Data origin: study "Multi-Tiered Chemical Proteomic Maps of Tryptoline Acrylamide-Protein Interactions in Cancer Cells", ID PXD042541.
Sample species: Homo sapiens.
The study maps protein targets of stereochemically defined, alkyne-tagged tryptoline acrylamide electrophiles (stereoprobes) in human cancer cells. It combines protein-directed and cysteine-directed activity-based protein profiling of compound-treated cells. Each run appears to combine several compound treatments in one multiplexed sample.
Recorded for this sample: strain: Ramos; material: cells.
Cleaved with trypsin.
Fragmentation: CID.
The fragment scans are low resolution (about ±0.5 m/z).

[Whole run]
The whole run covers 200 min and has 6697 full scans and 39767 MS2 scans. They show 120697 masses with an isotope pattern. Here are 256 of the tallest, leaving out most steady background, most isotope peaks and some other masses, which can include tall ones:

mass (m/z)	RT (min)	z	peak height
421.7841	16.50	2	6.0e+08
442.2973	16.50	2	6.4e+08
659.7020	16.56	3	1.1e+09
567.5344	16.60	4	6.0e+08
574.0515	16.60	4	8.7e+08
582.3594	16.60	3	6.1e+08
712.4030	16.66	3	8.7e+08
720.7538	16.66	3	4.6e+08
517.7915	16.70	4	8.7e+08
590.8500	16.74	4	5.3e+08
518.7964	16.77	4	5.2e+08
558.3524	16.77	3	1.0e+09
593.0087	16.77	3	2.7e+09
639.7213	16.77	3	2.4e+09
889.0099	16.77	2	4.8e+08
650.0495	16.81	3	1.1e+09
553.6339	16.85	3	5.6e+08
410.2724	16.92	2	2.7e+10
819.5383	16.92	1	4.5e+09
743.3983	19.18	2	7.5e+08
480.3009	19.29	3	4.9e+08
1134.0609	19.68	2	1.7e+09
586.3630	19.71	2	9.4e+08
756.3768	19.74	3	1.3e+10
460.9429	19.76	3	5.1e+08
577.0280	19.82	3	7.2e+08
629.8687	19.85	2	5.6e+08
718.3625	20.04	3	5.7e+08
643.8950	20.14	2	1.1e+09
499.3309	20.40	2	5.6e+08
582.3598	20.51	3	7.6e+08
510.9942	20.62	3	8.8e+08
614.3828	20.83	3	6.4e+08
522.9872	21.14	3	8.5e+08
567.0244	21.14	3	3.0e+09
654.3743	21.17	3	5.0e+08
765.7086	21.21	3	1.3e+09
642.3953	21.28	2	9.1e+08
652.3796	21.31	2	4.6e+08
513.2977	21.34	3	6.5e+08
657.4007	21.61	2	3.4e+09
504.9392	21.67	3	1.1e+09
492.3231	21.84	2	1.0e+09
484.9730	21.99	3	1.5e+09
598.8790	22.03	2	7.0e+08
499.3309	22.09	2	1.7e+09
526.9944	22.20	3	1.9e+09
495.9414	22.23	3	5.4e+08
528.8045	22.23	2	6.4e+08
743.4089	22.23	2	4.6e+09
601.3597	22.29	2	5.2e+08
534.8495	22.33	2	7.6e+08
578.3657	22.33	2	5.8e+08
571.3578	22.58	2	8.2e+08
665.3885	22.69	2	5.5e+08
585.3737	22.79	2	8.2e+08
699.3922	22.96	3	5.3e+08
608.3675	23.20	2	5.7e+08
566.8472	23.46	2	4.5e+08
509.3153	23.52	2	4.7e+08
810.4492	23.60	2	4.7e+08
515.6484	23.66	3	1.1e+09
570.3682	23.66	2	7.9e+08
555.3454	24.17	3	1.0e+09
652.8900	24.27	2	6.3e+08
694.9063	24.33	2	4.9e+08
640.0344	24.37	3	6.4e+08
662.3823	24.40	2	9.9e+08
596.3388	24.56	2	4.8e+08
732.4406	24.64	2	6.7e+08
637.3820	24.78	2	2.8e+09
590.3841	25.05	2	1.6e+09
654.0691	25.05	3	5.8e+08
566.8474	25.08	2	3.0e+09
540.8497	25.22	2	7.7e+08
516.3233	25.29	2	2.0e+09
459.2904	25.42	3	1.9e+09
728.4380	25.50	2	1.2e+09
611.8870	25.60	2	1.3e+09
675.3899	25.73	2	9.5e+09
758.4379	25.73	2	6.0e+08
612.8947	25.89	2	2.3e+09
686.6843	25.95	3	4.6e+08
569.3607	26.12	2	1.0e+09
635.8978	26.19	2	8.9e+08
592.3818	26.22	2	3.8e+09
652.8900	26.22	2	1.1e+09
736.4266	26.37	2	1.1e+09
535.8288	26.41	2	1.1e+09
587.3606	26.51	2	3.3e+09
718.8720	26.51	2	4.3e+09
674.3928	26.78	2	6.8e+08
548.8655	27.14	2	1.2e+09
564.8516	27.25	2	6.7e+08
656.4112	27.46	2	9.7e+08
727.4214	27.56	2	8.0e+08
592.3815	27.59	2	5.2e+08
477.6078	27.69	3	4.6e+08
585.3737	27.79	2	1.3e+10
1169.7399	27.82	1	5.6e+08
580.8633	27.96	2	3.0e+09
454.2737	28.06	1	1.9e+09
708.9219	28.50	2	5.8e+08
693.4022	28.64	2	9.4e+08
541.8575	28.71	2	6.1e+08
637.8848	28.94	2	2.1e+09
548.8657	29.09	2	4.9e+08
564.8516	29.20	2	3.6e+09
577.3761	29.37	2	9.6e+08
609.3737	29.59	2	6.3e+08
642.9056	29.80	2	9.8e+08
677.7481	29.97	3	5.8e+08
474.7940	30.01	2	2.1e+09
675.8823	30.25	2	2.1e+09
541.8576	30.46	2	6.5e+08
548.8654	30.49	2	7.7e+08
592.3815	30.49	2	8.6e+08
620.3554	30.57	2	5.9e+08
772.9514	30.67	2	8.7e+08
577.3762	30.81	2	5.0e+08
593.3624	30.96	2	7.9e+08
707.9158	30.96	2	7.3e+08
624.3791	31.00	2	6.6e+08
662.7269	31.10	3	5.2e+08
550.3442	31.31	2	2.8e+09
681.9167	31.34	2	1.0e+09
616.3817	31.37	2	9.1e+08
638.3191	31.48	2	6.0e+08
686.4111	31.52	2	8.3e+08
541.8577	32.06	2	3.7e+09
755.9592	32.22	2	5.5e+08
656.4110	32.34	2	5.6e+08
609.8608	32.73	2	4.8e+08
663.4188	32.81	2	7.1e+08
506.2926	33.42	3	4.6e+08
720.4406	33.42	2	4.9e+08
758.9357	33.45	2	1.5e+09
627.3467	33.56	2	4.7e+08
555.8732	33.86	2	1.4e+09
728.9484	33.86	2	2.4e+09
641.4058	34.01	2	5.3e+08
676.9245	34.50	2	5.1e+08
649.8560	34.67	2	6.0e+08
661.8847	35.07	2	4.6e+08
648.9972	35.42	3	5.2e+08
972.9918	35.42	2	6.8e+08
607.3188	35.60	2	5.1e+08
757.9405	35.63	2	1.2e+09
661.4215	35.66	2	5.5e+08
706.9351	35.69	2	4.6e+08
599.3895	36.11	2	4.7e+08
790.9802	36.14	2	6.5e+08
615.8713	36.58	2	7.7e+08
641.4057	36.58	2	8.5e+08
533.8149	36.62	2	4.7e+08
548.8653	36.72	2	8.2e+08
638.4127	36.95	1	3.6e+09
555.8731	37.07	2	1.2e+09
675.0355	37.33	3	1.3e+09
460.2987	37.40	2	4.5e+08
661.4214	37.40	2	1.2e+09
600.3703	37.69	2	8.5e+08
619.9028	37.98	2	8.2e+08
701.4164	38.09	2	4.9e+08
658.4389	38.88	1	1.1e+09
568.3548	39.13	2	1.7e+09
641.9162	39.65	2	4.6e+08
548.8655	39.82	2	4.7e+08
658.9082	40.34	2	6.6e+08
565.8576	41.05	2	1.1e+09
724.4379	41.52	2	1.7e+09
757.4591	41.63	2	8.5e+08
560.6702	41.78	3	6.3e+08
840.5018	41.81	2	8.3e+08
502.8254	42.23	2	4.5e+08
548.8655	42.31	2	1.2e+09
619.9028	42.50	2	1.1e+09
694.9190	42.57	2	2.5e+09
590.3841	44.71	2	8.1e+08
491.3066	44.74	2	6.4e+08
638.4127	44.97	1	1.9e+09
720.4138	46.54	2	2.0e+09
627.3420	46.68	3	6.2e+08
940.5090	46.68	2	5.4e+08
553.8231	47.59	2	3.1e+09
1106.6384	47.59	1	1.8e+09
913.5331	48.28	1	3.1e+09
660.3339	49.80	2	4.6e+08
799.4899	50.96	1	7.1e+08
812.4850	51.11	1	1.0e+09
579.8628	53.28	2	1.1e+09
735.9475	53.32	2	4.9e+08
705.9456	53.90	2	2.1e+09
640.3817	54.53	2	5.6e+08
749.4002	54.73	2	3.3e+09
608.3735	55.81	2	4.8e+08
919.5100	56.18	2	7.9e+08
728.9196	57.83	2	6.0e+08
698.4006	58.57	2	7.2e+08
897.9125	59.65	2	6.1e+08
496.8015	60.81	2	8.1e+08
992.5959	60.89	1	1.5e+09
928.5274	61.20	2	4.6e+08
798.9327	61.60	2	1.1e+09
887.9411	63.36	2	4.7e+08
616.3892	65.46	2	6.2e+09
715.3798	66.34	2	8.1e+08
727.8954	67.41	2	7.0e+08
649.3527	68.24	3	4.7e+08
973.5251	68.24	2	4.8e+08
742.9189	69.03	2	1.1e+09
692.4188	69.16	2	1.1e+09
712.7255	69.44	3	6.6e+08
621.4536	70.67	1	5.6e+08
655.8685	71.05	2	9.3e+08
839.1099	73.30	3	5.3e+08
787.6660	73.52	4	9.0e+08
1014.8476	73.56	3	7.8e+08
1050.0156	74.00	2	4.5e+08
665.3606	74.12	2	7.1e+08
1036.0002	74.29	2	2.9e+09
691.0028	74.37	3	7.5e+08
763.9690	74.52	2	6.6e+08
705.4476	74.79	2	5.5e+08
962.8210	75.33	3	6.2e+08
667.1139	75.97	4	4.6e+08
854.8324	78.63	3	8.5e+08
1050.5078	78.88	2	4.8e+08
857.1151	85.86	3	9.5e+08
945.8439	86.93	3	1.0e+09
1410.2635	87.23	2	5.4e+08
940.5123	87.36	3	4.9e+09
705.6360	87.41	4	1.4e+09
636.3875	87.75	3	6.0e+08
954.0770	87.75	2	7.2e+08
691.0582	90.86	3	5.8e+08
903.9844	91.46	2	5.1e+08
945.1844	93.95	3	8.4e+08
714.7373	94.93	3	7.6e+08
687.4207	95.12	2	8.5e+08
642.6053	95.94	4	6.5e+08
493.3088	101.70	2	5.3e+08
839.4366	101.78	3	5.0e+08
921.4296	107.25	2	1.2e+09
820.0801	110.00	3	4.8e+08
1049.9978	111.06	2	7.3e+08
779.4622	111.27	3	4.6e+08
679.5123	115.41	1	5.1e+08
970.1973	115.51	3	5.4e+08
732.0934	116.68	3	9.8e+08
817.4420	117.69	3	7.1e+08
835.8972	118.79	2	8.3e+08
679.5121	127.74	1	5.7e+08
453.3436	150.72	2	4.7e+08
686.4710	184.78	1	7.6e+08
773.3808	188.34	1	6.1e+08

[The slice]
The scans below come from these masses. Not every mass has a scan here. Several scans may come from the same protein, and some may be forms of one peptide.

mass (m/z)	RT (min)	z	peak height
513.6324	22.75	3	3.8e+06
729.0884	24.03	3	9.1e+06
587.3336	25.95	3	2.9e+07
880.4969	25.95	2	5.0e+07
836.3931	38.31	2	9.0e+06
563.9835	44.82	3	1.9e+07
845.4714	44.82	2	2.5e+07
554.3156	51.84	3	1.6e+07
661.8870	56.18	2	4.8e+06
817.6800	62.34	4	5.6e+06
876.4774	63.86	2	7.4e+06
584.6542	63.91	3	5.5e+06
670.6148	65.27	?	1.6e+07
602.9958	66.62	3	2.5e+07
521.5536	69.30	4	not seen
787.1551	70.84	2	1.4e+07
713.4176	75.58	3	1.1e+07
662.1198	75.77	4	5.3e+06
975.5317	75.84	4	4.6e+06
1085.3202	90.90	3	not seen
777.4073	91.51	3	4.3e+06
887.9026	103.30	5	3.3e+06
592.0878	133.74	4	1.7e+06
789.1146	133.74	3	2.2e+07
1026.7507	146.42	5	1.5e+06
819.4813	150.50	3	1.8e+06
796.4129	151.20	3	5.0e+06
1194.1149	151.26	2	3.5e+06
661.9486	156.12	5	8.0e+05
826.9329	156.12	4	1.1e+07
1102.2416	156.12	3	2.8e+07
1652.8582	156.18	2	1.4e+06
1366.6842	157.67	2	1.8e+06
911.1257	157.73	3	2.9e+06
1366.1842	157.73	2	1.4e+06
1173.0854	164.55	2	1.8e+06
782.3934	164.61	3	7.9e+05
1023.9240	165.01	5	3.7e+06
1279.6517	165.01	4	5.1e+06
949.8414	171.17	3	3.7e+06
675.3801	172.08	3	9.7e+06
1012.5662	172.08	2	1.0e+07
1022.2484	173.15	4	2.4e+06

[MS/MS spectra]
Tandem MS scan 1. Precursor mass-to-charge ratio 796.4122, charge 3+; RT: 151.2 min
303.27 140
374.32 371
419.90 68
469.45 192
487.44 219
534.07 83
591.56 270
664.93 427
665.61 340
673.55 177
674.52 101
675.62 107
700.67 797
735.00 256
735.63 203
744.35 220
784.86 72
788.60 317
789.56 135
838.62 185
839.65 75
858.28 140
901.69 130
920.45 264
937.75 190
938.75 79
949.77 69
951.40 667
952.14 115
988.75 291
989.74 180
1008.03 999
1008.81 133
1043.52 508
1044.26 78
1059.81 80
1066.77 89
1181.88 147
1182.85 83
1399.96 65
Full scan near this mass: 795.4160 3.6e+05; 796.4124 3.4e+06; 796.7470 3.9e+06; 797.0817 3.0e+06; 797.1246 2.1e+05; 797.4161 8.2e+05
Proposed peptides:
1. [TMTpro]-QELYVEDFASIDWLAQR	high, 99%
Source protein: Lanosterol synthase (LSS, P48449)
Peak labels: 303.27: y2, 374.32: y3, 419.90: b4^2+, 469.45: y4-H2O or b5^2+, 487.44: y4, 534.07: b6^2+, 591.56: b7^2+, 664.93: b8^2+, 673.55: y5, 674.52: y5 iso1, 675.62: b3, 700.67: b9^2+, 735.00: b10-H2O^2+, 744.35: b10^2+, 788.60: y6, 789.56: y6 iso1, 838.62: b4, 839.65: b4 iso1, 858.28: b12^2+, 901.69: y7, 937.75: b5, 938.75: b5 iso1, 951.40: b13^2+, 988.75: y8, 989.74: y8 iso1, 1043.52: b15^2+, 1059.81: y9, 1066.77: b6, 1181.88: b7, 1182.85: b7 iso1, 1399.96: b9

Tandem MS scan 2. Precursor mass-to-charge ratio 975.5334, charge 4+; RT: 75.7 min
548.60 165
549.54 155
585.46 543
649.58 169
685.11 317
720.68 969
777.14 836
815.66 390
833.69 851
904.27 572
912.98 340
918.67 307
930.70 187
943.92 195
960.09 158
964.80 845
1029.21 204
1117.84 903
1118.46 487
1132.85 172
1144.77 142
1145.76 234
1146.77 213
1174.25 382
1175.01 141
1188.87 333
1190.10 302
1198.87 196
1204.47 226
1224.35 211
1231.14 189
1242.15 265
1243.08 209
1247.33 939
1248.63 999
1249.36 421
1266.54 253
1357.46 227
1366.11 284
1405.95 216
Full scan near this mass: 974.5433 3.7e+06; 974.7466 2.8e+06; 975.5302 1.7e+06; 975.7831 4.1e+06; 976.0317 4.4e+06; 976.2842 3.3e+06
Proposed peptides:
1. [TMTpro]-K[TMTpro]TSEDQAAILPGK[TMTpro]LELC[Carbamidomethyl]SDDQGSLSPAR	fairly high, 90%
Source protein: Nuclear factor of activated T-cells, cytoplasmic 3 (NFATC3, Q12968)
Peak labels: 585.46: b5^2+, 649.58: b6^2+, 685.11: b7^2+, 720.68: b8^2+, 777.14: b9^2+, 833.69: b10^2+, 930.70: y9, 1029.21: b20^3+, 1117.84: y18^2+, 1174.25: y19^2+, 1231.14: y20^2+, 1266.54: y21^2+, 1366.11: y23^2+

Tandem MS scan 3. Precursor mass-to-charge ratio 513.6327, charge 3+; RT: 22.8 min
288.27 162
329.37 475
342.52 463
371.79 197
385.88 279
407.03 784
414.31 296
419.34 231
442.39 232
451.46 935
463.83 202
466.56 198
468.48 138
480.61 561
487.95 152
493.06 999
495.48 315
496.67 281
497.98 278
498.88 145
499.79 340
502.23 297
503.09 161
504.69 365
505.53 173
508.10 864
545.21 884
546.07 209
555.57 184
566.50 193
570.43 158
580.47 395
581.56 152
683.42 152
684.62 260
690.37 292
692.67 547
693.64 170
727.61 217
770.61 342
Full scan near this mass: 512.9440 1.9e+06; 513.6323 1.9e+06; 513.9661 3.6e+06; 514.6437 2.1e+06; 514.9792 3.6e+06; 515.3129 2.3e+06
Proposed peptides:
1. [TMTpro]-HIQEFEK[TMTpro]	high, 99%
Source protein: RB1-inducible coiled-coil protein 1 (RB1CC1, Q8TDY2)
Peak labels: 342.52: b3^2+, 407.03: b4^2+, 414.31: a1, 442.39: b1, 451.46: y1, 480.61: b5^2+, 493.06: y5^2+, 508.10: prec-H2O^3+, 545.21: b6^2+, 555.57: b2, 580.47: y2, 581.56: y2 iso1, 683.42: b3, 727.61: y3

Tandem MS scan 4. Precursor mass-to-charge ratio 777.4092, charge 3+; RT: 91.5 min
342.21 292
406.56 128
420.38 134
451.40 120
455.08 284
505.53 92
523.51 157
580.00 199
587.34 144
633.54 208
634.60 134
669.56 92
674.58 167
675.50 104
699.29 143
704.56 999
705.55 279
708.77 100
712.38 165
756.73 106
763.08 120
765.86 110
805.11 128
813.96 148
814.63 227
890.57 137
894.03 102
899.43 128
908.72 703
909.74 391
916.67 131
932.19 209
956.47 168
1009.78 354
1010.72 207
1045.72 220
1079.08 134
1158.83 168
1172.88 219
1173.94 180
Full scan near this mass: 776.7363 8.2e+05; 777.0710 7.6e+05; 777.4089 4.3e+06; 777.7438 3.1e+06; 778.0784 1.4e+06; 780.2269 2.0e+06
Proposed peptides:
1. [TMTpro]-N[Deamidated]NVAPDELYTPHSWLLR	low, 55%
2. [TMTpro]-NN[Deamidated]VAPDELYTPHSWLLR	low, 40%
The doubt is over which residue is modified.
Source protein: Lanosterol synthase (LSS, P48449)
Peak labels for the leading candidate: 406.56: y6^2+, 420.38: b1, 455.08: y7^2+, 505.53: y8^2+, 580.00: b8^2+, 633.54: b3, 674.58: y5, 704.56: b4, 705.55: b4 iso1, 756.73: y12-H2O^2+, 765.86: y12^2+, 805.11: y13-H2O^2+, 813.96: y13^2+, 899.43: y15^2+, 908.72: y7, 909.74: y7 iso1, 916.67: b6, 956.47: y16^2+, 1009.78: y8, 1010.72: y8 iso1, 1045.72: b7, 1158.83: b8, 1172.88: y9, 1173.94: y9 iso1

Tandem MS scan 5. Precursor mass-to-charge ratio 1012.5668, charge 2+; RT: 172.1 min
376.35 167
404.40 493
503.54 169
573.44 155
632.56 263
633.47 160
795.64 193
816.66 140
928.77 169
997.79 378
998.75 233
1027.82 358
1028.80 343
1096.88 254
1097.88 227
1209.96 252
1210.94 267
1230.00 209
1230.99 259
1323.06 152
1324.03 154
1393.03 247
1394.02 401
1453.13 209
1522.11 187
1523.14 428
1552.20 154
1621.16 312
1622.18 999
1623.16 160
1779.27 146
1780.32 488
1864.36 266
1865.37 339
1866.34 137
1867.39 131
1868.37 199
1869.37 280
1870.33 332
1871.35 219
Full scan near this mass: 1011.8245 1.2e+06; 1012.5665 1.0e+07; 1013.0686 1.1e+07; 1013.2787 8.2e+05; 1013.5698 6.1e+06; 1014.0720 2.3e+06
Proposed peptides:
1. [TMTpro]-VVEYSDVILEVLDAR	high, 99%
Source protein: Guanine nucleotide-binding protein-like 3-like protein (GNL3L, Q9NVN8)
Peak labels: 404.40: b1, 503.54: b2, 573.44: y5, 632.56: b3, 795.64: b4, 928.77: y8, 997.79: b6, 998.75: b6 iso1, 1027.82: y9, 1096.88: b7, 1209.96: b8, 1230.00: y11, 1323.06: b9, 1324.03: b9 iso1, 1393.03: y12, 1522.11: y13, 1523.14: a11, 1621.16: y14, 1779.27: b13

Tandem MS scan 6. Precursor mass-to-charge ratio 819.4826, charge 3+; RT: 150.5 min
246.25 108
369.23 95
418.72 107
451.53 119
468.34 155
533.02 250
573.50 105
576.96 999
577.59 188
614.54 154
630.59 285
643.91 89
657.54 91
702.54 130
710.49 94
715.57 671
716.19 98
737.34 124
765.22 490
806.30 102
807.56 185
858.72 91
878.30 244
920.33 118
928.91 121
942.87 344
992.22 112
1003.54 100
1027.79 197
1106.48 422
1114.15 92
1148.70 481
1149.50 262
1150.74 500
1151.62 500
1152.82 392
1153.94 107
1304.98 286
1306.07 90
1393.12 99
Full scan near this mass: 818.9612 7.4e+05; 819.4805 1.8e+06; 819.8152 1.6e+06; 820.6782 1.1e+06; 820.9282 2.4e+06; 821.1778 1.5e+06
Against scan 5, this peptide measures about 432.31 Da heavier. Shared peaks include scan 5's y5, y8, y9 and y12.
Proposed peptides:
1. [TMTpro]-K[TMTpro]VVEYSDVILEVLDAR	high, 99%
Source protein: Guanine nucleotide-binding protein-like 3-like protein (GNL3L, Q9NVN8)
Peak labels: 246.25: y2, 468.34: b3^2+, 533.02: b4^2+, 573.50: y5, 614.54: b5^2+, 702.54: y6, 715.57: b7^2+, 765.22: b8^2+, 878.30: b10^2+, 928.91: y8, 942.87: b11^2+, 992.22: b12^2+, 1027.79: y9, 1106.48: b14^2+, 1393.12: y12

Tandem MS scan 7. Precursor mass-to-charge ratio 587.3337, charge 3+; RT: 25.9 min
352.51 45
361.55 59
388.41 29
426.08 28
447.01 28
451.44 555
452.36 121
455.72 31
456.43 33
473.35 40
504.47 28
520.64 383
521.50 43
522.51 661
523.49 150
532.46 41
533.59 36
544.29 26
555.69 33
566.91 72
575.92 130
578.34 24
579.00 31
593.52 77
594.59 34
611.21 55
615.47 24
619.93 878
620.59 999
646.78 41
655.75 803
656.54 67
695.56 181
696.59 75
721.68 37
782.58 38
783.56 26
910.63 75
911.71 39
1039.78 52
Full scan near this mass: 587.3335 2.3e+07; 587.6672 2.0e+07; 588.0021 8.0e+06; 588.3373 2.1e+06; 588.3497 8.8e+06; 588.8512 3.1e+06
Proposed peptides:
1. [TMTpro]-GGLYSQEQAAK[TMTpro]	high, 99%
Source protein: Guanine nucleotide-binding protein-like 3-like protein (GNL3L, Q9NVN8)
Peak labels: 426.08: y5^2+, 451.44: y1, 452.36: y1 iso1, 520.64: b7^2+, 522.51: y2, 523.49: y2 iso1, 532.46: b3, 593.52: y3, 594.59: y3 iso1, 619.93: b9^2+, 655.75: b10^2+, 695.56: b4, 696.59: b4 iso1, 721.68: y4, 782.58: b5, 910.63: b6, 911.71: b6 iso1, 1039.78: b7

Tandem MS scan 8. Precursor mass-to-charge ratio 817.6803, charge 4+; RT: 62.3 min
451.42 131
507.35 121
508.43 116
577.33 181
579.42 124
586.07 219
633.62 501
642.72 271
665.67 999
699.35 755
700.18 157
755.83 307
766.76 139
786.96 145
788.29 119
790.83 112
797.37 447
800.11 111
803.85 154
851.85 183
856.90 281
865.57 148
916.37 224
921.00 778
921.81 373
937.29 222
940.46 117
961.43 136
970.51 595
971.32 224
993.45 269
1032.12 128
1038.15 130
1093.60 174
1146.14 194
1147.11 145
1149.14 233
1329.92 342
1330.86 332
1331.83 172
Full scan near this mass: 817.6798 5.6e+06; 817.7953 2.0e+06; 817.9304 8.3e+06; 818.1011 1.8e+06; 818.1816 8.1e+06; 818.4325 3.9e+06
Proposed peptides:
1. [TMTpro]-TTPLQTHSIIISDQVPSDQDAHQYLR	fairly high, 90%
Source protein: Testis-specific Y-encoded-like protein 1 (TSPYL1, Q9H0U9)
Peak labels: 451.42: y3, 507.35: b2, 579.42: y4, 586.07: b8^2+, 642.72: b9^2+, 665.67: y11^2+, 755.83: b11^2+, 856.90: b13^2+, 921.00: b14^2+, 970.51: b15^2+, 993.45: y17^2+, 1032.12: b25^3+, 1329.92: y11, 1330.86: y11 iso1

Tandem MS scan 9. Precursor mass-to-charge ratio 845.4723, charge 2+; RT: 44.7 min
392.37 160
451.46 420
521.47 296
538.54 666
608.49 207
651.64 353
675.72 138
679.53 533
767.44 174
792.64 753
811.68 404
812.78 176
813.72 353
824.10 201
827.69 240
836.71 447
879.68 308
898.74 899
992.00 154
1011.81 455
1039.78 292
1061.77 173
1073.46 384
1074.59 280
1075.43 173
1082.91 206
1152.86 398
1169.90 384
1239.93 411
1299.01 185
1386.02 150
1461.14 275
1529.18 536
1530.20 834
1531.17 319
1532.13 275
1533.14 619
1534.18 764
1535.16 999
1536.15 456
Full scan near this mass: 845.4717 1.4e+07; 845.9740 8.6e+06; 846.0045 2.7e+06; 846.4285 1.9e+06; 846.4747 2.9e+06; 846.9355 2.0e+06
Proposed peptides:
1. [TMTpro]-SESALSC[Carbamidomethyl]LSK[TMTpro]	high, 99%
Source protein: ATP-dependent RNA helicase DDX24 (DDX24, Q9GZR7)
Peak labels: 392.37: b1, 451.46: y1, 521.47: b2, 538.54: y2, 608.49: b3, 651.64: y3, 679.53: b4, 792.64: b5, 811.68: y4, 812.78: y4 iso1, 836.71: prec-H2O^2+, 879.68: b6, 898.74: y5, 1011.81: y6, 1039.78: b7, 1082.91: y7, 1152.86: b8, 1169.90: y8, 1239.93: b9, 1299.01: y9

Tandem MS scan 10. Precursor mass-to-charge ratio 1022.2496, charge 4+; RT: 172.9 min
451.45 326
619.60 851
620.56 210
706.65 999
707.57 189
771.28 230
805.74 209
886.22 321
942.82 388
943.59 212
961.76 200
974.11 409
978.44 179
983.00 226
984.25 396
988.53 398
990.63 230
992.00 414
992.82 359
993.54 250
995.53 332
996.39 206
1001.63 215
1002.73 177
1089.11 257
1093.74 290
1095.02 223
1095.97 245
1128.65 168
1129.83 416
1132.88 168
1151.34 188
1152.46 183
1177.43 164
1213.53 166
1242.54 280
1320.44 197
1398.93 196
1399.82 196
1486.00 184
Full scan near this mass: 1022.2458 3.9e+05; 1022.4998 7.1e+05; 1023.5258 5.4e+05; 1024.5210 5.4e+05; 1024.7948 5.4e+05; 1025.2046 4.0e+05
Proposed peptides:
1. [TMTpro]-IDPNMFADGQM[Oxidation]DDLVC[Carbamidomethyl]FEELTDYQLVSPAK[TMTpro]	very low, 35%
2. [TMTpro]-IDPNM[Oxidation]FADGQMDDLVC[Carbamidomethyl]FEELTDYQLVSPAK[TMTpro]	very low, 20%
3. another sequence or form	low, 45%
The doubt is over which residue is modified.
Source protein: ATP-dependent RNA helicase DDX24 (DDX24, Q9GZR7), if the peptide is right
Peak labels for the leading candidate: 451.45: y1, 619.60: y3, 620.56: y3 iso1, 706.65: y4, 707.57: y4 iso1, 805.74: y5, 886.22: b13^2+, 942.82: b14^2+, 992.00: b15^2+, 1093.74: b7

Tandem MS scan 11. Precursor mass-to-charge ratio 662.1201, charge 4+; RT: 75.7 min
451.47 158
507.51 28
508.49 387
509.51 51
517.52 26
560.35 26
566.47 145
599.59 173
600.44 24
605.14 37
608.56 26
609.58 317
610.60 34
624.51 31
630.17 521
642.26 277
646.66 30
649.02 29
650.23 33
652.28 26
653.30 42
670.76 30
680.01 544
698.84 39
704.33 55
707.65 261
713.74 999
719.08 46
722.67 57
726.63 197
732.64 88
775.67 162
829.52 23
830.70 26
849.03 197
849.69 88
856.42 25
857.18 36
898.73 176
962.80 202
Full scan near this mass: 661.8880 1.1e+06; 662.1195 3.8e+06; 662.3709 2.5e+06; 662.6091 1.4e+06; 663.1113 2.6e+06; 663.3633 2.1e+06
Proposed peptides:
1. [TMTpro]-EHLGHESDNLLFVQITGK[TMTpro]	high, 99%
Source protein: Anamorsin (CIAPIN1, Q6FI81)
Peak labels: 451.47: y1, 508.49: y2, 509.51: y2 iso1, 566.47: b12^3+, 599.59: b13^3+, 609.58: y3, 610.60: y3 iso1, 642.26: b14^3+, 680.01: b15^3+, 713.74: b16^3+, 722.67: y4, 775.67: b11^2+, 849.03: b12^2+, 898.73: b13^2+, 962.80: b14^2+

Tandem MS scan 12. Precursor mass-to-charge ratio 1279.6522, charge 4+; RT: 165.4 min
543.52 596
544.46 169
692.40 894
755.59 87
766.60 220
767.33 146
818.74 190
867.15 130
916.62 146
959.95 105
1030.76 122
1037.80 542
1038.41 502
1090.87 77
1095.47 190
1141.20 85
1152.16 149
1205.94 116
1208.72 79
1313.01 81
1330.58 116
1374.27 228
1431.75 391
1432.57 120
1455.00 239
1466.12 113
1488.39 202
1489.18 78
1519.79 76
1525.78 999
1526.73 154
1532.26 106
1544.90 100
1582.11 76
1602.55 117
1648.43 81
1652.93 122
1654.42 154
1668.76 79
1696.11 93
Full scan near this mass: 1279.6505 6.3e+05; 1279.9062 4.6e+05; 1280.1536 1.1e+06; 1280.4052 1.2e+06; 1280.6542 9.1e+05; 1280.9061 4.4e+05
Proposed peptides:
1. [TMTpro]-LWTLSANDMEDDSMDLIDSDELLDPEDLK[TMTpro]K[TMTpro]PDPASLR	fairly high, 90%
Source protein: Anamorsin (CIAPIN1, Q6FI81)
Peak labels: 543.52: y5, 544.46: y5 iso1, 755.59: y7, 818.74: b4, 867.15: y10^2+, 916.62: y19^3+, 1037.80: y13^2+, 1090.87: b7, 1095.47: y14^2+, 1141.20: y25^3+, 1152.16: y15^2+, 1205.94: b8, 1330.58: y18^2+, 1431.75: y20^2+, 1466.12: b10, 1696.11: b12

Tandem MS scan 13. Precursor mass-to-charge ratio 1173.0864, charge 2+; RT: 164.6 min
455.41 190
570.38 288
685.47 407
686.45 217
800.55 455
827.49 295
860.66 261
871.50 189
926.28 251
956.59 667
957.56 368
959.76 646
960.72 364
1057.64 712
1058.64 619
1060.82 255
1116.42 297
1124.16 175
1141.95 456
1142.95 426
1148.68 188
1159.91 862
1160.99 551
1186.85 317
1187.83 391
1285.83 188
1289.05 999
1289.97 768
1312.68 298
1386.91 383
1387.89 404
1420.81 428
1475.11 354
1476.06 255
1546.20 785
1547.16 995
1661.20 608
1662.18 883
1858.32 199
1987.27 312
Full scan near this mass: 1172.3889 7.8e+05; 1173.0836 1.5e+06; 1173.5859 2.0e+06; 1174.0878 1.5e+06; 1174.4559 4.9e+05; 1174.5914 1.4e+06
Proposed peptides:
1. [TMTpro]-VWGNVVTVEWADPVEEPD	fairly high, 90%
Source protein: Heterogeneous nuclear ribonucleoprotein R (HNRNPR, O43390)
Peak labels: 570.38: y5-H2O, 685.47: y6, 686.45: y6 iso1, 800.55: y7, 860.66: b5, 871.50: y8, 959.76: b6, 960.72: b6 iso1, 1057.64: y9, 1060.82: b7, 1141.95: b8-H2O, 1159.91: b8, 1160.99: b8 iso1, 1186.85: y10, 1285.83: y11, 1289.05: b9, 1289.97: b9 iso1, 1386.91: y12, 1387.89: y12 iso1, 1475.11: b10, 1476.06: b10 iso1, 1546.20: b11, 1661.20: b12

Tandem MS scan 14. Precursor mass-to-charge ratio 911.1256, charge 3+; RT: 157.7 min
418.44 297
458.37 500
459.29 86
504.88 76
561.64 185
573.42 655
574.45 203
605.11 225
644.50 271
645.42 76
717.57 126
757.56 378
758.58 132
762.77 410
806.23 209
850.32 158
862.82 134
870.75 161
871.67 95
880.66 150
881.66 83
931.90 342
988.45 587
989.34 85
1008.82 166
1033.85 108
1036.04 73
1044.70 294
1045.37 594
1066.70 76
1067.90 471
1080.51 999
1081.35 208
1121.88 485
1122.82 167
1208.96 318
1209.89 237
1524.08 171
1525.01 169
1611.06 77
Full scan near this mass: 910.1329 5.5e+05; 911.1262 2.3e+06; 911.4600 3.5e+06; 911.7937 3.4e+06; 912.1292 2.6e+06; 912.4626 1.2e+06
Proposed peptides:
1. [TMTpro]-IPDSYQLSPDDYYILADPWR	high, 99%
Source protein: E3 ubiquitin-protein ligase Jade-2 (JADE2, Q9NQC1)
Peak labels: 418.44: b1, 458.37: y3, 459.29: y3 iso1, 504.88: b6^2+, 561.64: b7^2+, 573.42: y4, 574.45: y4 iso1, 605.11: b8^2+, 644.50: y5, 645.42: y5 iso1, 717.57: b4, 757.56: y6, 758.58: y6 iso1, 762.77: y12^2+, 806.23: y13^2+, 850.32: b12^2+, 862.82: y14^2+, 870.75: y7, 871.67: y7 iso1, 880.66: b5, 881.66: b5 iso1, 931.90: b13^2+, 988.45: b14^2+, 1008.82: b6, 1033.85: y8, 1044.70: b15^2+, 1080.51: b16^2+, 1121.88: b7, 1122.82: b7 iso1, 1208.96: b8, 1209.89: b8 iso1, 1524.08: y12, 1525.01: y12 iso1, 1611.06: y13

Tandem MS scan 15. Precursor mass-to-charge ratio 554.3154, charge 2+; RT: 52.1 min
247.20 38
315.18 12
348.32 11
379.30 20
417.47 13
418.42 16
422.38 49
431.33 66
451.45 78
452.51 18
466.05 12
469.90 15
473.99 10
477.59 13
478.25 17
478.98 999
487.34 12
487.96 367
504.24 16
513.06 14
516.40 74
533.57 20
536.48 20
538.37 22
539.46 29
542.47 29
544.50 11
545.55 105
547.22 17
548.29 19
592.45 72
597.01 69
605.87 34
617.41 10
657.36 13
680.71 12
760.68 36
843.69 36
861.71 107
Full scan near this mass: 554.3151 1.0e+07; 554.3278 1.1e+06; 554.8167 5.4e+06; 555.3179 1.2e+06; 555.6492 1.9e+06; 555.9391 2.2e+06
Proposed peptides: no peptide assigned

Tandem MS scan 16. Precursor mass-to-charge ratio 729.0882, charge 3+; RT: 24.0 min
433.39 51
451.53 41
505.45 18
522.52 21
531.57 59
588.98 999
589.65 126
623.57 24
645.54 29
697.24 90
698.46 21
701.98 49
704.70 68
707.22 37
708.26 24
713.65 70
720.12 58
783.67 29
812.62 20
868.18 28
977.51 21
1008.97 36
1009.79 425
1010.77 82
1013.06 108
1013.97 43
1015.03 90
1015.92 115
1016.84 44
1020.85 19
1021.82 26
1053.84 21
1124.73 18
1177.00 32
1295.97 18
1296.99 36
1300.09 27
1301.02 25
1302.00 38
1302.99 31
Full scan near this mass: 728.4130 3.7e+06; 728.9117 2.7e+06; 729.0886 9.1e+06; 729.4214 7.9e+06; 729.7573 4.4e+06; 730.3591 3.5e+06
Proposed peptides:
1. [TMTpro]-GK[TMTpro]APVDPEC[Carbamidomethyl]TAK[TMTpro]	high, 99%
Source protein: Poly [ADP-ribose] polymerase 2 (PARP2, Q9UGN5)
Peak labels: 451.53: y1, 522.52: y2, 531.57: b5^2+, 588.98: b6^2+, 623.57: y3, 783.67: y4, 868.18: b11^2+, 1009.79: y6, 1010.77: y6 iso1, 1124.73: y7, 1177.00: b6

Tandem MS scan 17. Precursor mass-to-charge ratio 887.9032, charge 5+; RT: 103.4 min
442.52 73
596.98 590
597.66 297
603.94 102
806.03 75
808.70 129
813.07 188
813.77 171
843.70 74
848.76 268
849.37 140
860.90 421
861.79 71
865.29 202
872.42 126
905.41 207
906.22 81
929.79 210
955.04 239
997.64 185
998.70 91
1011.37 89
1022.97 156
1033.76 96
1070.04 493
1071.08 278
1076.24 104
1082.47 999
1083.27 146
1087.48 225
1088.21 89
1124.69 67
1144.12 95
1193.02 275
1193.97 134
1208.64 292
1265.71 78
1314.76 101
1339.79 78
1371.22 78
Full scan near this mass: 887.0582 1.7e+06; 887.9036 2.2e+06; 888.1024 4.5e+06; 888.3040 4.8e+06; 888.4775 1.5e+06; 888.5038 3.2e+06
Proposed peptides:
1. [TMTpro]-AMDEMN[Deamidated]GK[TMTpro]EIEGEEIEIVLAK[TMTpro]PPDK[TMTpro]K[TMTpro]	fairly high, 85%
2. another sequence or form	very low, 15%
Source protein: Heterogeneous nuclear ribonucleoprotein R (HNRNPR, O43390)
Peak labels: 442.52: y2^2+, 596.98: y5^2+, 808.70: b9^2+, 813.07: y6^2+, 848.76: y7^2+, 905.41: y8^2+, 929.79: b11^2+, 997.64: b6, 1011.37: y10^2+, 1022.97: b13^2+, 1087.48: b14^2+

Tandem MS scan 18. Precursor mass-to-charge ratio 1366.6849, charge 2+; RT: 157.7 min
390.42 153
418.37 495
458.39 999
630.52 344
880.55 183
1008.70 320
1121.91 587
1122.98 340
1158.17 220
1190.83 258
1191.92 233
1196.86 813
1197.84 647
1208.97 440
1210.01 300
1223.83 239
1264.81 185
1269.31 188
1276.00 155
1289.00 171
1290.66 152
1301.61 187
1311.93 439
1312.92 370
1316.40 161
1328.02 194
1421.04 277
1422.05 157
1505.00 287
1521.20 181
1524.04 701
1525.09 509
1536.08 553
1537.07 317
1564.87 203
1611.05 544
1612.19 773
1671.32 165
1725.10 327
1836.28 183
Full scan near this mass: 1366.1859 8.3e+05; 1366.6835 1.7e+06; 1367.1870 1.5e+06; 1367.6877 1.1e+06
Proposed peptides:
1. [TMTpro]-IPDSYQLSPDDYYILADPWR isolated at M+1	fairly high, 90%
Source protein: E3 ubiquitin-protein ligase Jade-2 (JADE2, Q9NQC1)
Peak labels: 390.42: a1, 418.37: b1, 458.39: y3, 630.52: b3, 880.55: b5, 1008.70: b6, 1121.91: b7, 1122.98: b7 iso1, 1190.83: b8-H2O, 1196.86: y9, 1197.84: y9 iso1, 1208.97: b8, 1210.01: b8 iso1, 1289.00: b9-NH3, 1311.93: y10, 1312.92: y10 iso1, 1421.04: b10, 1422.05: b10 iso1, 1524.04: y12, 1525.09: y12 iso1, 1536.08: b11, 1537.07: b11 iso1, 1611.05: y13

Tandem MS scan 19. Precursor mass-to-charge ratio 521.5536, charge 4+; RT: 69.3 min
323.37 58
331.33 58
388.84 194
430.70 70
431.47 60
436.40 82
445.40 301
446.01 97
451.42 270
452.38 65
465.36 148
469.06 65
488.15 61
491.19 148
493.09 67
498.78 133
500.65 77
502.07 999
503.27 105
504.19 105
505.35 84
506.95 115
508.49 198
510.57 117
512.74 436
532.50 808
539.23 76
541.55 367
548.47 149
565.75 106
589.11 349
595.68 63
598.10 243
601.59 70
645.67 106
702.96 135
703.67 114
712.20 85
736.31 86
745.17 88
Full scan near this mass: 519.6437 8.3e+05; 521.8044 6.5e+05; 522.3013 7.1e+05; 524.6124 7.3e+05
Proposed peptides:
1. DK[TMTpro]LDILGAAETGSGK[TMTpro]	high, 99%
Source protein: ATP-dependent RNA helicase DDX24 (DDX24, Q9GZR7)
Peak labels: 331.33: b3^2+, 388.84: b4^2+, 445.40: b5^2+, 451.42: y1, 452.38: y1 iso1, 502.07: b6^2+, 508.49: y2, 512.74: y8^2+, 541.55: y9^2+, 548.47: b2, 598.10: y10^2+, 601.59: b9^2+, 712.20: y12^2+, 745.17: b12^2+

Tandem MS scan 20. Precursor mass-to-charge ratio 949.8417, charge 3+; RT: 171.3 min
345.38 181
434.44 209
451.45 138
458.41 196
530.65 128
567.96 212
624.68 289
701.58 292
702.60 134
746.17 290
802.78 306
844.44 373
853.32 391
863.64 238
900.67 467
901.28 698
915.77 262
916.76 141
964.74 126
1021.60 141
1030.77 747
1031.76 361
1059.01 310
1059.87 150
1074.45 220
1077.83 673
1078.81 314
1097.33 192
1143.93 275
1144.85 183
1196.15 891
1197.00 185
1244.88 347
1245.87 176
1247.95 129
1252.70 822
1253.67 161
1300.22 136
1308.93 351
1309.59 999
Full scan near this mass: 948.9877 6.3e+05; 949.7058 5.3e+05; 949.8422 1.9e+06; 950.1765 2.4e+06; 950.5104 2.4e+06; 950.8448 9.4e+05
Proposed peptides:
1. [TMTpro]-EPNFATIGLQDITLDDVNEIIGR	high, 99%
Source protein: Nuclear factor of activated T-cells, cytoplasmic 3 (NFATC3, Q12968)
Peak labels: 345.38: y3, 434.44: b1, 458.41: y4 or y8^2+, 624.68: b9^2+, 701.58: y6, 702.60: y6 iso1, 746.17: b11^2+, 802.78: b12^2+, 844.44: b13-H2O^2+, 853.32: b13^2+, 863.64: b5, 900.67: b14-H2O^2+, 915.77: y8, 916.76: y8 iso1, 964.74: b6, 1030.77: y9, 1031.76: y9 iso1, 1074.45: b17^2+, 1077.83: b7, 1078.81: b7 iso1, 1143.93: y10, 1144.85: y10 iso1, 1244.88: y11, 1245.87: y11 iso1, 1247.95: b9, 1308.93: b21^2+

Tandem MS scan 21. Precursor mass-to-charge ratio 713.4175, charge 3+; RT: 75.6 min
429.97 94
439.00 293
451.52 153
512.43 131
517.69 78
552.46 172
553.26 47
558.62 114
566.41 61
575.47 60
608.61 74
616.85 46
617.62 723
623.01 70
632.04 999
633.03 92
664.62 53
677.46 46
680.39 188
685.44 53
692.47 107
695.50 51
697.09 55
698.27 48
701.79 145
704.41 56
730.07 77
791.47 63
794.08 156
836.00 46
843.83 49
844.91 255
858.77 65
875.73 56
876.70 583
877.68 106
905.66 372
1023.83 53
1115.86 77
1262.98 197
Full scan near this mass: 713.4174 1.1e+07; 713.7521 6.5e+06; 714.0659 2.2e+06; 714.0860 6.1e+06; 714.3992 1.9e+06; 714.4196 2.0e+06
Proposed peptides:
1. K[TMTpro]DEDIPLFPVQTK[TMTpro]	fairly high, 95%
Source protein: ATP-dependent RNA helicase DDX24 (DDX24, Q9GZR7)
Peak labels: 439.00: y5^2+, 451.52: y1, 512.43: y6^2+, 552.46: y2, 553.26: y2 iso1, 558.62: b7^2+, 608.61: y8-H2O^2+, 617.62: y8^2+, 623.01: b8-H2O^2+, 632.04: b8^2+, 677.46: b3, 680.39: y3 or b9^2+, 730.07: b10^2+, 794.08: b11^2+, 844.91: b12^2+ or y12-H2O^2+, 858.77: y5-H2O, 876.70: y5, 877.68: y5 iso1, 905.66: b5, 1023.83: y6, 1115.86: b7, 1262.98: b8

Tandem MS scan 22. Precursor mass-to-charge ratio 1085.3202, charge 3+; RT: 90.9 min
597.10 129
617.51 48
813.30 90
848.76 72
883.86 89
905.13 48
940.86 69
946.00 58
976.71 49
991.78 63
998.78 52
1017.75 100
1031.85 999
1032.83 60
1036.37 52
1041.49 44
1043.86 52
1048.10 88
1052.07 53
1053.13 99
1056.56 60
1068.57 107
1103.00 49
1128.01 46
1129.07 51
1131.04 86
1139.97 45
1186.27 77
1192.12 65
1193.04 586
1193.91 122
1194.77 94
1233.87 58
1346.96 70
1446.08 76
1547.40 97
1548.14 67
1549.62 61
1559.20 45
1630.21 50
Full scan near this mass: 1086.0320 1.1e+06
Against scan 17, the neutral mass is about 1181.54 Da lighter. Recurring here: scan 17's y5^2+, y6^2+ and y7^2+.
Proposed peptides:
1. [TMTpro]-EIEGEEIEIVLAK[TMTpro]PPDK[TMTpro]K[TMTpro]	high, 99%
Source protein: Heterogeneous nuclear ribonucleoprotein R (HNRNPR, O43390)
Peak labels: 597.10: y5^2+, 813.30: y6^2+, 848.76: y7^2+, 883.86: y2, 946.00: y9-H2O^2+, 991.78: b6, 998.78: y3, 1031.85: b13^2+, 1129.07: b15^2+, 1193.04: y5, 1193.91: y5 iso1, 1233.87: b8, 1346.96: b9, 1446.08: b10, 1559.20: b11, 1630.21: b12

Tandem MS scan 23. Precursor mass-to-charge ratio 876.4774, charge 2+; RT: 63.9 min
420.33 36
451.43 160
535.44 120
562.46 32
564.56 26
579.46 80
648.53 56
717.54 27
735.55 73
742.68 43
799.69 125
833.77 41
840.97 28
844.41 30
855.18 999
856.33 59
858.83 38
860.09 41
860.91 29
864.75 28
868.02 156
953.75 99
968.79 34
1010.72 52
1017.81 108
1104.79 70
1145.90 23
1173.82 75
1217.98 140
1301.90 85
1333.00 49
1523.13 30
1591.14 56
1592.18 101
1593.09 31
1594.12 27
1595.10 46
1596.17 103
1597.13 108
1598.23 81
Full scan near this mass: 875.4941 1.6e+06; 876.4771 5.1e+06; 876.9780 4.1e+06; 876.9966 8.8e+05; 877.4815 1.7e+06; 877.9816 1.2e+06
Proposed peptides:
1. [TMTpro]-DDLSFAGYQK[TMTpro]	high, 99%
Source protein: Twinfilin-2 (TWF2, Q6IBS0)
Peak labels: 420.33: b1, 451.43: y1, 535.44: b2, 579.46: y2, 648.53: b3, 717.54: b4-H2O, 735.55: b4, 742.68: y3, 799.69: y4, 864.75: b5-H2O, 953.75: b6, 1010.72: b7, 1017.81: y6, 1104.79: y7, 1173.82: b8, 1217.98: y8, 1301.90: b9, 1333.00: y9

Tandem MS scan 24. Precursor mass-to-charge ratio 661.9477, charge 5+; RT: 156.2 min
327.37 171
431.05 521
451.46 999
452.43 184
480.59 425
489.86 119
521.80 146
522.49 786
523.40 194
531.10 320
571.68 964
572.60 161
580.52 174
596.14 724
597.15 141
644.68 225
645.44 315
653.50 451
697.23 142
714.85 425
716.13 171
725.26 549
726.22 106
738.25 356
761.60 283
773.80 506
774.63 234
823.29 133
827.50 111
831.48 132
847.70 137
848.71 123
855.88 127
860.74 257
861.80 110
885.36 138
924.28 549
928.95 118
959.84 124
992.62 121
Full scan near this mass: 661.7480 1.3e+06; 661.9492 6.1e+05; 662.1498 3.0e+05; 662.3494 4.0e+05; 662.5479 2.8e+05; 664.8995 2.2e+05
Proposed peptides:
1. [TMTpro]-VWGNVVTVEWADPVEEPDPEVMAK[TMTpro] isolated at M+1	fairly high, 85%
2. another sequence or form	very low, 15%
Source protein: Heterogeneous nuclear ribonucleoprotein R (HNRNPR, O43390)
Peak labels: 327.37: y3^2+, 451.46: y1, 452.43: y1 iso1, 489.86: y6^2+, 522.49: y2, 523.40: y2 iso1, 596.14: y8^2+, 653.50: y3, 725.26: y10^2+, 761.60: b4, 823.29: y12^2+, 860.74: b5, 861.80: b5 iso1

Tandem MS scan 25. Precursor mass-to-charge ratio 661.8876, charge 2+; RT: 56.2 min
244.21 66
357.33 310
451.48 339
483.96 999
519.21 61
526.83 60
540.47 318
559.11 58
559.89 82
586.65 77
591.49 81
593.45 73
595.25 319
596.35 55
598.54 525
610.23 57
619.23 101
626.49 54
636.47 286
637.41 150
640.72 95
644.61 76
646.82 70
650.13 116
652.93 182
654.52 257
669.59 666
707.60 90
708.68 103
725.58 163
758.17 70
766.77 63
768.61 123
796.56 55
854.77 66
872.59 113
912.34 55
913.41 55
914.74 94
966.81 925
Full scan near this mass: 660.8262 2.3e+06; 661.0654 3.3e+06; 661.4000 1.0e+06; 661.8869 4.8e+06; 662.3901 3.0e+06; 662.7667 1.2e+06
Proposed peptides:
1. NELPTVAFK[TMTpro]	high, 99%
Source protein: Guanine nucleotide-binding protein-like 3-like protein (GNL3L, Q9NVN8)
Peak labels: 244.21: b2, 357.33: b3, 451.48: y1, 483.96: y6^2+, 540.47: y7^2+, 598.54: y2, 626.49: a6, 636.47: b6-H2O, 637.41: b6-H2O iso1, 652.93: prec-H2O^2+, 654.52: b6, 669.59: y3, 707.60: b7-H2O, 725.58: b7, 768.61: y4, 872.59: b8, 966.81: y6

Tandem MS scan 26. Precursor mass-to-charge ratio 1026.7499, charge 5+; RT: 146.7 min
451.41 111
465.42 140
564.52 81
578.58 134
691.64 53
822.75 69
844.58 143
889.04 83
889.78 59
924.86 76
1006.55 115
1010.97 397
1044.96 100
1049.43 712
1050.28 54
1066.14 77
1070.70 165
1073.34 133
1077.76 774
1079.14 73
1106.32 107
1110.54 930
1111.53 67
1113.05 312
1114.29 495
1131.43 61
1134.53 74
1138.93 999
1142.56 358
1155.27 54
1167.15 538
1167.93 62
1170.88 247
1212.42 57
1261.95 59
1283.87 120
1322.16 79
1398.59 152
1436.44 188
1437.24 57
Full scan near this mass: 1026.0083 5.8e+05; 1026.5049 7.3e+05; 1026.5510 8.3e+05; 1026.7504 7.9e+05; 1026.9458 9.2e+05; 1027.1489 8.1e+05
Proposed peptides: none found

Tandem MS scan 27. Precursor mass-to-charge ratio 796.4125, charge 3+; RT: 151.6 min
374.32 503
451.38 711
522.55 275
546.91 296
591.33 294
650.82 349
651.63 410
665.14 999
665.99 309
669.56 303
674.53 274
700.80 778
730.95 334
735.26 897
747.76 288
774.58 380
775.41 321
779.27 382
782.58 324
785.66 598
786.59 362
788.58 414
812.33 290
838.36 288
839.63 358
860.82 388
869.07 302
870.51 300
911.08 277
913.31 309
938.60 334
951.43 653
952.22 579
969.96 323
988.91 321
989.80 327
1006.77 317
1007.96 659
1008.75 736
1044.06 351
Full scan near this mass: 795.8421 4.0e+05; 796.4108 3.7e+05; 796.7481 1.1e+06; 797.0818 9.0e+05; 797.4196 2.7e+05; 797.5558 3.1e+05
Same precursor as scan 1 and at about the same time. Recurring here: that scan's b4, b7^2+, b8^2+, b9^2+, b13^2+, y3 and y6.
Proposed peptides:
1. [TMTpro]-QELYVEDFASIDWLAQR	fairly high, 90%
Source protein: Lanosterol synthase (LSS, P48449)
Peak labels: 374.32: y3, 591.33: b7^2+, 665.14: b8^2+, 700.80: b9^2+, 788.58: y6, 838.36: b4, 913.31: y15^2+, 951.43: b13^2+, 1007.96: b14^2+

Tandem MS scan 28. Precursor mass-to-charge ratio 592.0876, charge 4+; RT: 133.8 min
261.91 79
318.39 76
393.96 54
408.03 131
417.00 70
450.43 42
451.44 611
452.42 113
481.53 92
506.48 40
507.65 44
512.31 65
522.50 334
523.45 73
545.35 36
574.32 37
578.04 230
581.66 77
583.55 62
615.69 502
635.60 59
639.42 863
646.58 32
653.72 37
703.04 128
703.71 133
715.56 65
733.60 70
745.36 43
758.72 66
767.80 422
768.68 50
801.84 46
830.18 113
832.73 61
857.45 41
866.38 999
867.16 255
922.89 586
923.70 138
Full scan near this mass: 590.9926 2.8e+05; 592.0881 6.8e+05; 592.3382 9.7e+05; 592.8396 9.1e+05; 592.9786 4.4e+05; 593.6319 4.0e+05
Proposed peptides:
1. [TMTpro]-LLDSVEQDFHLEIAK[TMTpro]	high, 99%
Source protein: Twinfilin-2 (TWF2, Q6IBS0)
Peak labels: 261.91: y2^2+, 318.39: y3^2+, 451.44: y1, 452.42: y1 iso1, 481.53: b6^2+, 522.50: y2, 523.45: y2 iso1, 581.66: y7^2+, 635.60: y3, 646.58: b3, 703.04: y9^2+, 715.56: b4-H2O, 733.60: b4, 767.80: y10^2+, 832.73: b5, 866.38: b12^2+, 922.89: b13^2+

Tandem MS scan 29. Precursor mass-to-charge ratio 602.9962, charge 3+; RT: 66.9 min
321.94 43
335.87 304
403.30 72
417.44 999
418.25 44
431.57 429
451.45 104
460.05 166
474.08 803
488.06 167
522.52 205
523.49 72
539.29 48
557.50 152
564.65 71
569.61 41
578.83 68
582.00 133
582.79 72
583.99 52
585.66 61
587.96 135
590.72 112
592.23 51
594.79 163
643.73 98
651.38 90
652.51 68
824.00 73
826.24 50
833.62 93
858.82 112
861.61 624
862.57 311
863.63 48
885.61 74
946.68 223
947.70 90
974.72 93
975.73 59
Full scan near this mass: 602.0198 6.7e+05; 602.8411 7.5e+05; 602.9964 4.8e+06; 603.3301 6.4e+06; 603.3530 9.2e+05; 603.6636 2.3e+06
Proposed peptides:
1. [TMTpro]-DHLYLPLEPSYR	high, 99%
Source protein: Nuclear factor of activated T-cells, cytoplasmic 3 (NFATC3, Q12968)
Peak labels: 335.87: b3^2+, 417.44: b4^2+, 431.57: y7^2+, 474.08: b5^2+, 488.06: y8^2+, 522.52: y4 or b6^2+, 557.50: b2, 569.61: y9^2+, 643.73: b8^2+, 651.38: y5, 833.62: b4, 861.61: y7, 862.57: y7 iso1, 946.68: b5, 947.70: b5 iso1, 974.72: y8, 975.73: y8 iso1

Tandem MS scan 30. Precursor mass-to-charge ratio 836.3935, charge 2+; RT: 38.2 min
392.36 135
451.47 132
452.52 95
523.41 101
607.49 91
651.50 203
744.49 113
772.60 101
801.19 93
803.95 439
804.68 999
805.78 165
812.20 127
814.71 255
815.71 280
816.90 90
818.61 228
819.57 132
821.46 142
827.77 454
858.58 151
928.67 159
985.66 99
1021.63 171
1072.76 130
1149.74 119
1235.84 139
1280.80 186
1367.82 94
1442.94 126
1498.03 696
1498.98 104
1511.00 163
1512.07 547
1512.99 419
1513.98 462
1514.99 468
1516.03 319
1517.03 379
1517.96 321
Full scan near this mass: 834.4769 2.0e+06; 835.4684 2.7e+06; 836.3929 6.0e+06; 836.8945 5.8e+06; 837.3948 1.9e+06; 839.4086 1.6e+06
Proposed peptides:
1. [TMTpro]-SMQYNGSYFDR	high, 99%
Source protein: DNA fragmentation factor subunit beta (DFFB, O76075)
Peak labels: 392.36: b1, 523.41: b2, 651.50: b3, 744.49: y6, 814.71: b4, 827.77: prec-H2O^2+, 858.58: y7, 928.67: b5, 985.66: b6, 1021.63: y8, 1072.76: b7, 1149.74: y9, 1235.84: b8, 1280.80: y10, 1498.03: b10, 1498.98: b10 iso1

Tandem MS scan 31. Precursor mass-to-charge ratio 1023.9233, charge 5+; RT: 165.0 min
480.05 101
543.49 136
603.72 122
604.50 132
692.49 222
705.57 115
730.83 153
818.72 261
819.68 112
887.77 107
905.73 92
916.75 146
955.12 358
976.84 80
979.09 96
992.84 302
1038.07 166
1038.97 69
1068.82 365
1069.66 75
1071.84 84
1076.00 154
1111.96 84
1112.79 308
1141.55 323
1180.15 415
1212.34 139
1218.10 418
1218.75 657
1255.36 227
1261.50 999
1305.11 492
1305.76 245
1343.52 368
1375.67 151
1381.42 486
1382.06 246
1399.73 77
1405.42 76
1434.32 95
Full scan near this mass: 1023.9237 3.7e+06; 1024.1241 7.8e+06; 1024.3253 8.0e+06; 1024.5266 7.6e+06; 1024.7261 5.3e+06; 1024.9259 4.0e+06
Same neutral mass as scan 12, at another charge and at about the same time. Shared peaks include scan 12's b4, y5 and y13^2+.
Proposed peptides:
1. [TMTpro]-LWTLSANDMEDDSMDLIDSDELLDPEDLK[TMTpro]K[TMTpro]PDPASLR	fairly high, 90%
Source protein: Anamorsin (CIAPIN1, Q6FI81)
Peak labels: 543.49: y5, 603.72: b8^2+, 604.50: b2, 705.57: b3, 818.72: b4, 819.68: b4 iso1, 905.73: b5, 976.84: b6, 1038.07: y13^2+, 1071.84: b16^2+, 1218.10: y27^3+

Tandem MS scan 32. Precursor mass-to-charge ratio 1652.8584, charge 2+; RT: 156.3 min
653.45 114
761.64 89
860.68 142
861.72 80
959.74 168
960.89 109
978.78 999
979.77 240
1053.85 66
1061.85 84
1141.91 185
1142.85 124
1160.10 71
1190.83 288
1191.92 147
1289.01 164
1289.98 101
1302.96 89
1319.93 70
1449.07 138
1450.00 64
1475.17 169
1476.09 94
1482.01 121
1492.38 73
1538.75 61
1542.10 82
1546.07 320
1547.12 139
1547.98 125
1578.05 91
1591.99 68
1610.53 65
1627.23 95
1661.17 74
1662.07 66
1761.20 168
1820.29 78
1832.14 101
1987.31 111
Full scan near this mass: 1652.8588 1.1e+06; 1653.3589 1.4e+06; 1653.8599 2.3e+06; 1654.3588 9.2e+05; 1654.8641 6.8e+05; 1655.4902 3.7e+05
Relative to scan 13, the neutral mass is about 959.54 Da heavier. Shared peaks include scan 13's b5, b6, b9, b10, b11 and b12.
Proposed peptides:
1. [TMTpro]-VWGNVVTVEWADPVEEPDPEVMAK[TMTpro]	high, 99%
Source protein: Heterogeneous nuclear ribonucleoprotein R (HNRNPR, O43390)
Peak labels: 653.45: y3, 761.64: b4, 860.68: b5, 861.72: b5 iso1, 959.74: b6, 960.89: b6 iso1, 978.78: y6, 979.77: y6 iso1, 1141.91: b8-H2O, 1190.83: y8, 1191.92: y8 iso1, 1289.01: b9, 1289.98: b9 iso1, 1319.93: y9, 1449.07: y10, 1450.00: y10 iso1, 1475.17: b10, 1476.09: b10 iso1, 1546.07: b11, 1547.12: b11 iso1, 1547.98: y11, 1661.17: b12, 1662.07: b12 iso1

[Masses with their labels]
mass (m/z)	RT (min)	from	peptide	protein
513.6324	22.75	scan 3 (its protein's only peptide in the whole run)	[TMTpro]-HIQEFEK[TMTpro]	RB1CC1 (rests on one peptide)
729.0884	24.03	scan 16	[TMTpro]-GK[TMTpro]APVDPEC[Carbamidomethyl]TAK[TMTpro]	PARP2
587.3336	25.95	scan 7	[TMTpro]-GGLYSQEQAAK[TMTpro]	GNL3L
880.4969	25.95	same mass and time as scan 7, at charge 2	[TMTpro]-GGLYSQEQAAK[TMTpro]	GNL3L
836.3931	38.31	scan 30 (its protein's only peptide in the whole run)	[TMTpro]-SMQYNGSYFDR	DFFB (rests on one peptide)
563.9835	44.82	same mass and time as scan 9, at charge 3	[TMTpro]-SESALSC[Carbamidomethyl]LSK[TMTpro]	DDX24
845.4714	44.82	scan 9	[TMTpro]-SESALSC[Carbamidomethyl]LSK[TMTpro]	DDX24
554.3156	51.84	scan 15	unassigned	-
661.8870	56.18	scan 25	NELPTVAFK[TMTpro]	GNL3L
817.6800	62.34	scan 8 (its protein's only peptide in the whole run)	[TMTpro]-TTPLQTHSIIISDQVPSDQDAHQYLR	TSPYL1 (rests on one peptide)
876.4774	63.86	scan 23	[TMTpro]-DDLSFAGYQK[TMTpro]	TWF2
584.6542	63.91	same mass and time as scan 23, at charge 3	[TMTpro]-DDLSFAGYQK[TMTpro]	TWF2
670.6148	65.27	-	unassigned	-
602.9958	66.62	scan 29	[TMTpro]-DHLYLPLEPSYR	NFATC3
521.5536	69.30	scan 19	DK[TMTpro]LDILGAAETGSGK[TMTpro]	DDX24
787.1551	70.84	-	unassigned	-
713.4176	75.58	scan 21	K[TMTpro]DEDIPLFPVQTK[TMTpro]	DDX24
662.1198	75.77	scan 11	[TMTpro]-EHLGHESDNLLFVQITGK[TMTpro]	CIAPIN1
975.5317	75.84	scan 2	[TMTpro]-K[TMTpro]TSEDQAAILPGK[TMTpro]LELC[Carbamidomethyl]SDDQGSLSPAR	NFATC3
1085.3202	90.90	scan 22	[TMTpro]-EIEGEEIEIVLAK[TMTpro]PPDK[TMTpro]K[TMTpro]	HNRNPR
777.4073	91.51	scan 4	[TMTpro]-N[Deamidated]NVAPDELYTPHSWLLR (site uncertain)	LSS
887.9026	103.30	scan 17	[TMTpro]-AMDEMN[Deamidated]GK[TMTpro]EIEGEEIEIVLAK[TMTpro]PPDK[TMTpro]K[TMTpro]	HNRNPR
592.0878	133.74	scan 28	[TMTpro]-LLDSVEQDFHLEIAK[TMTpro]	TWF2
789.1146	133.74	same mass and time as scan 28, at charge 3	[TMTpro]-LLDSVEQDFHLEIAK[TMTpro]	TWF2
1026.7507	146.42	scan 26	unassigned	-
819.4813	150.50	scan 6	[TMTpro]-K[TMTpro]VVEYSDVILEVLDAR	GNL3L
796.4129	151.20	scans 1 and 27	[TMTpro]-QELYVEDFASIDWLAQR	LSS
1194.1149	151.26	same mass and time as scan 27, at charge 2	[TMTpro]-QELYVEDFASIDWLAQR	LSS
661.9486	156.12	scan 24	[TMTpro]-VWGNVVTVEWADPVEEPDPEVMAK[TMTpro] isolated at M+1	HNRNPR
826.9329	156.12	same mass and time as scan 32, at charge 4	[TMTpro]-VWGNVVTVEWADPVEEPDPEVMAK[TMTpro]	HNRNPR
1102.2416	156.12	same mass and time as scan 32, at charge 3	[TMTpro]-VWGNVVTVEWADPVEEPDPEVMAK[TMTpro]	HNRNPR
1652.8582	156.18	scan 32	[TMTpro]-VWGNVVTVEWADPVEEPDPEVMAK[TMTpro]	HNRNPR
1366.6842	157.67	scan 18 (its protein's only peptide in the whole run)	[TMTpro]-IPDSYQLSPDDYYILADPWR isolated at M+1	JADE2 (rests on one peptide)
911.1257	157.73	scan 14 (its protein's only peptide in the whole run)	[TMTpro]-IPDSYQLSPDDYYILADPWR	JADE2 (rests on one peptide)
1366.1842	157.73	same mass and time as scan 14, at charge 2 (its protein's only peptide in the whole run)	[TMTpro]-IPDSYQLSPDDYYILADPWR	JADE2 (rests on one peptide)
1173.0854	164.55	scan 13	[TMTpro]-VWGNVVTVEWADPVEEPD	HNRNPR
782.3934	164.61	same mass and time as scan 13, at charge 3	[TMTpro]-VWGNVVTVEWADPVEEPD	HNRNPR
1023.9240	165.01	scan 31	[TMTpro]-LWTLSANDMEDDSMDLIDSDELLDPEDLK[TMTpro]K[TMTpro]PDPASLR	CIAPIN1
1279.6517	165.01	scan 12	[TMTpro]-LWTLSANDMEDDSMDLIDSDELLDPEDLK[TMTpro]K[TMTpro]PDPASLR	CIAPIN1
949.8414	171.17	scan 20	[TMTpro]-EPNFATIGLQDITLDDVNEIIGR	NFATC3
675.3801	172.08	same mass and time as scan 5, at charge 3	[TMTpro]-VVEYSDVILEVLDAR	GNL3L
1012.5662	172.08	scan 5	[TMTpro]-VVEYSDVILEVLDAR	GNL3L
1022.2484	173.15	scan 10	[TMTpro]-IDPNMFADGQM[Oxidation]DDLVC[Carbamidomethyl]FEELTDYQLVSPAK[TMTpro] (only a guess)	DDX24, if the peptide is right

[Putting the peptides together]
- Scans 1, 4 and 27: 2 peptides of Lanosterol synthase (LSS, P48449). These scans cover residues 261-294 of its 732 residues.
- Scans 2, 20 and 29: 3 peptides of Nuclear factor of activated T-cells, cytoplasmic 3 (NFATC3, Q12968). These scans cover residues 147-158, 342-369 and 1020-1042 of its 1075 residues.
- Scans 5, 6, 7 and 25: 4 peptides of Guanine nucleotide-binding protein-like 3-like protein (GNL3L, Q9NVN8). These scans cover residues 130-145, 192-200 and 376-386 of its 582 residues.
- Scans 9, 19 and 21: 3 peptides of ATP-dependent RNA helicase DDX24 (DDX24, Q9GZR7). These scans cover residues 229-243, 708-720 and 826-835 of its 859 residues. Scan 10 may belong here too.
- Scans 11, 12 and 31: 2 peptides of Anamorsin (CIAPIN1, Q6FI81). These scans cover residues 145-162 and 197-233 of its 312 residues.
- Scans 13, 17, 22, 24 and 32: 4 peptides of Heterogeneous nuclear ribonucleoprotein R (HNRNPR, O43390). These scans cover residues 316-339 and 390-415 of its 633 residues.
- Scans 23 and 28: 2 peptides of Twinfilin-2 (TWF2, Q6IBS0). These scans cover residues 127-136 and 279-293 of its 349 residues.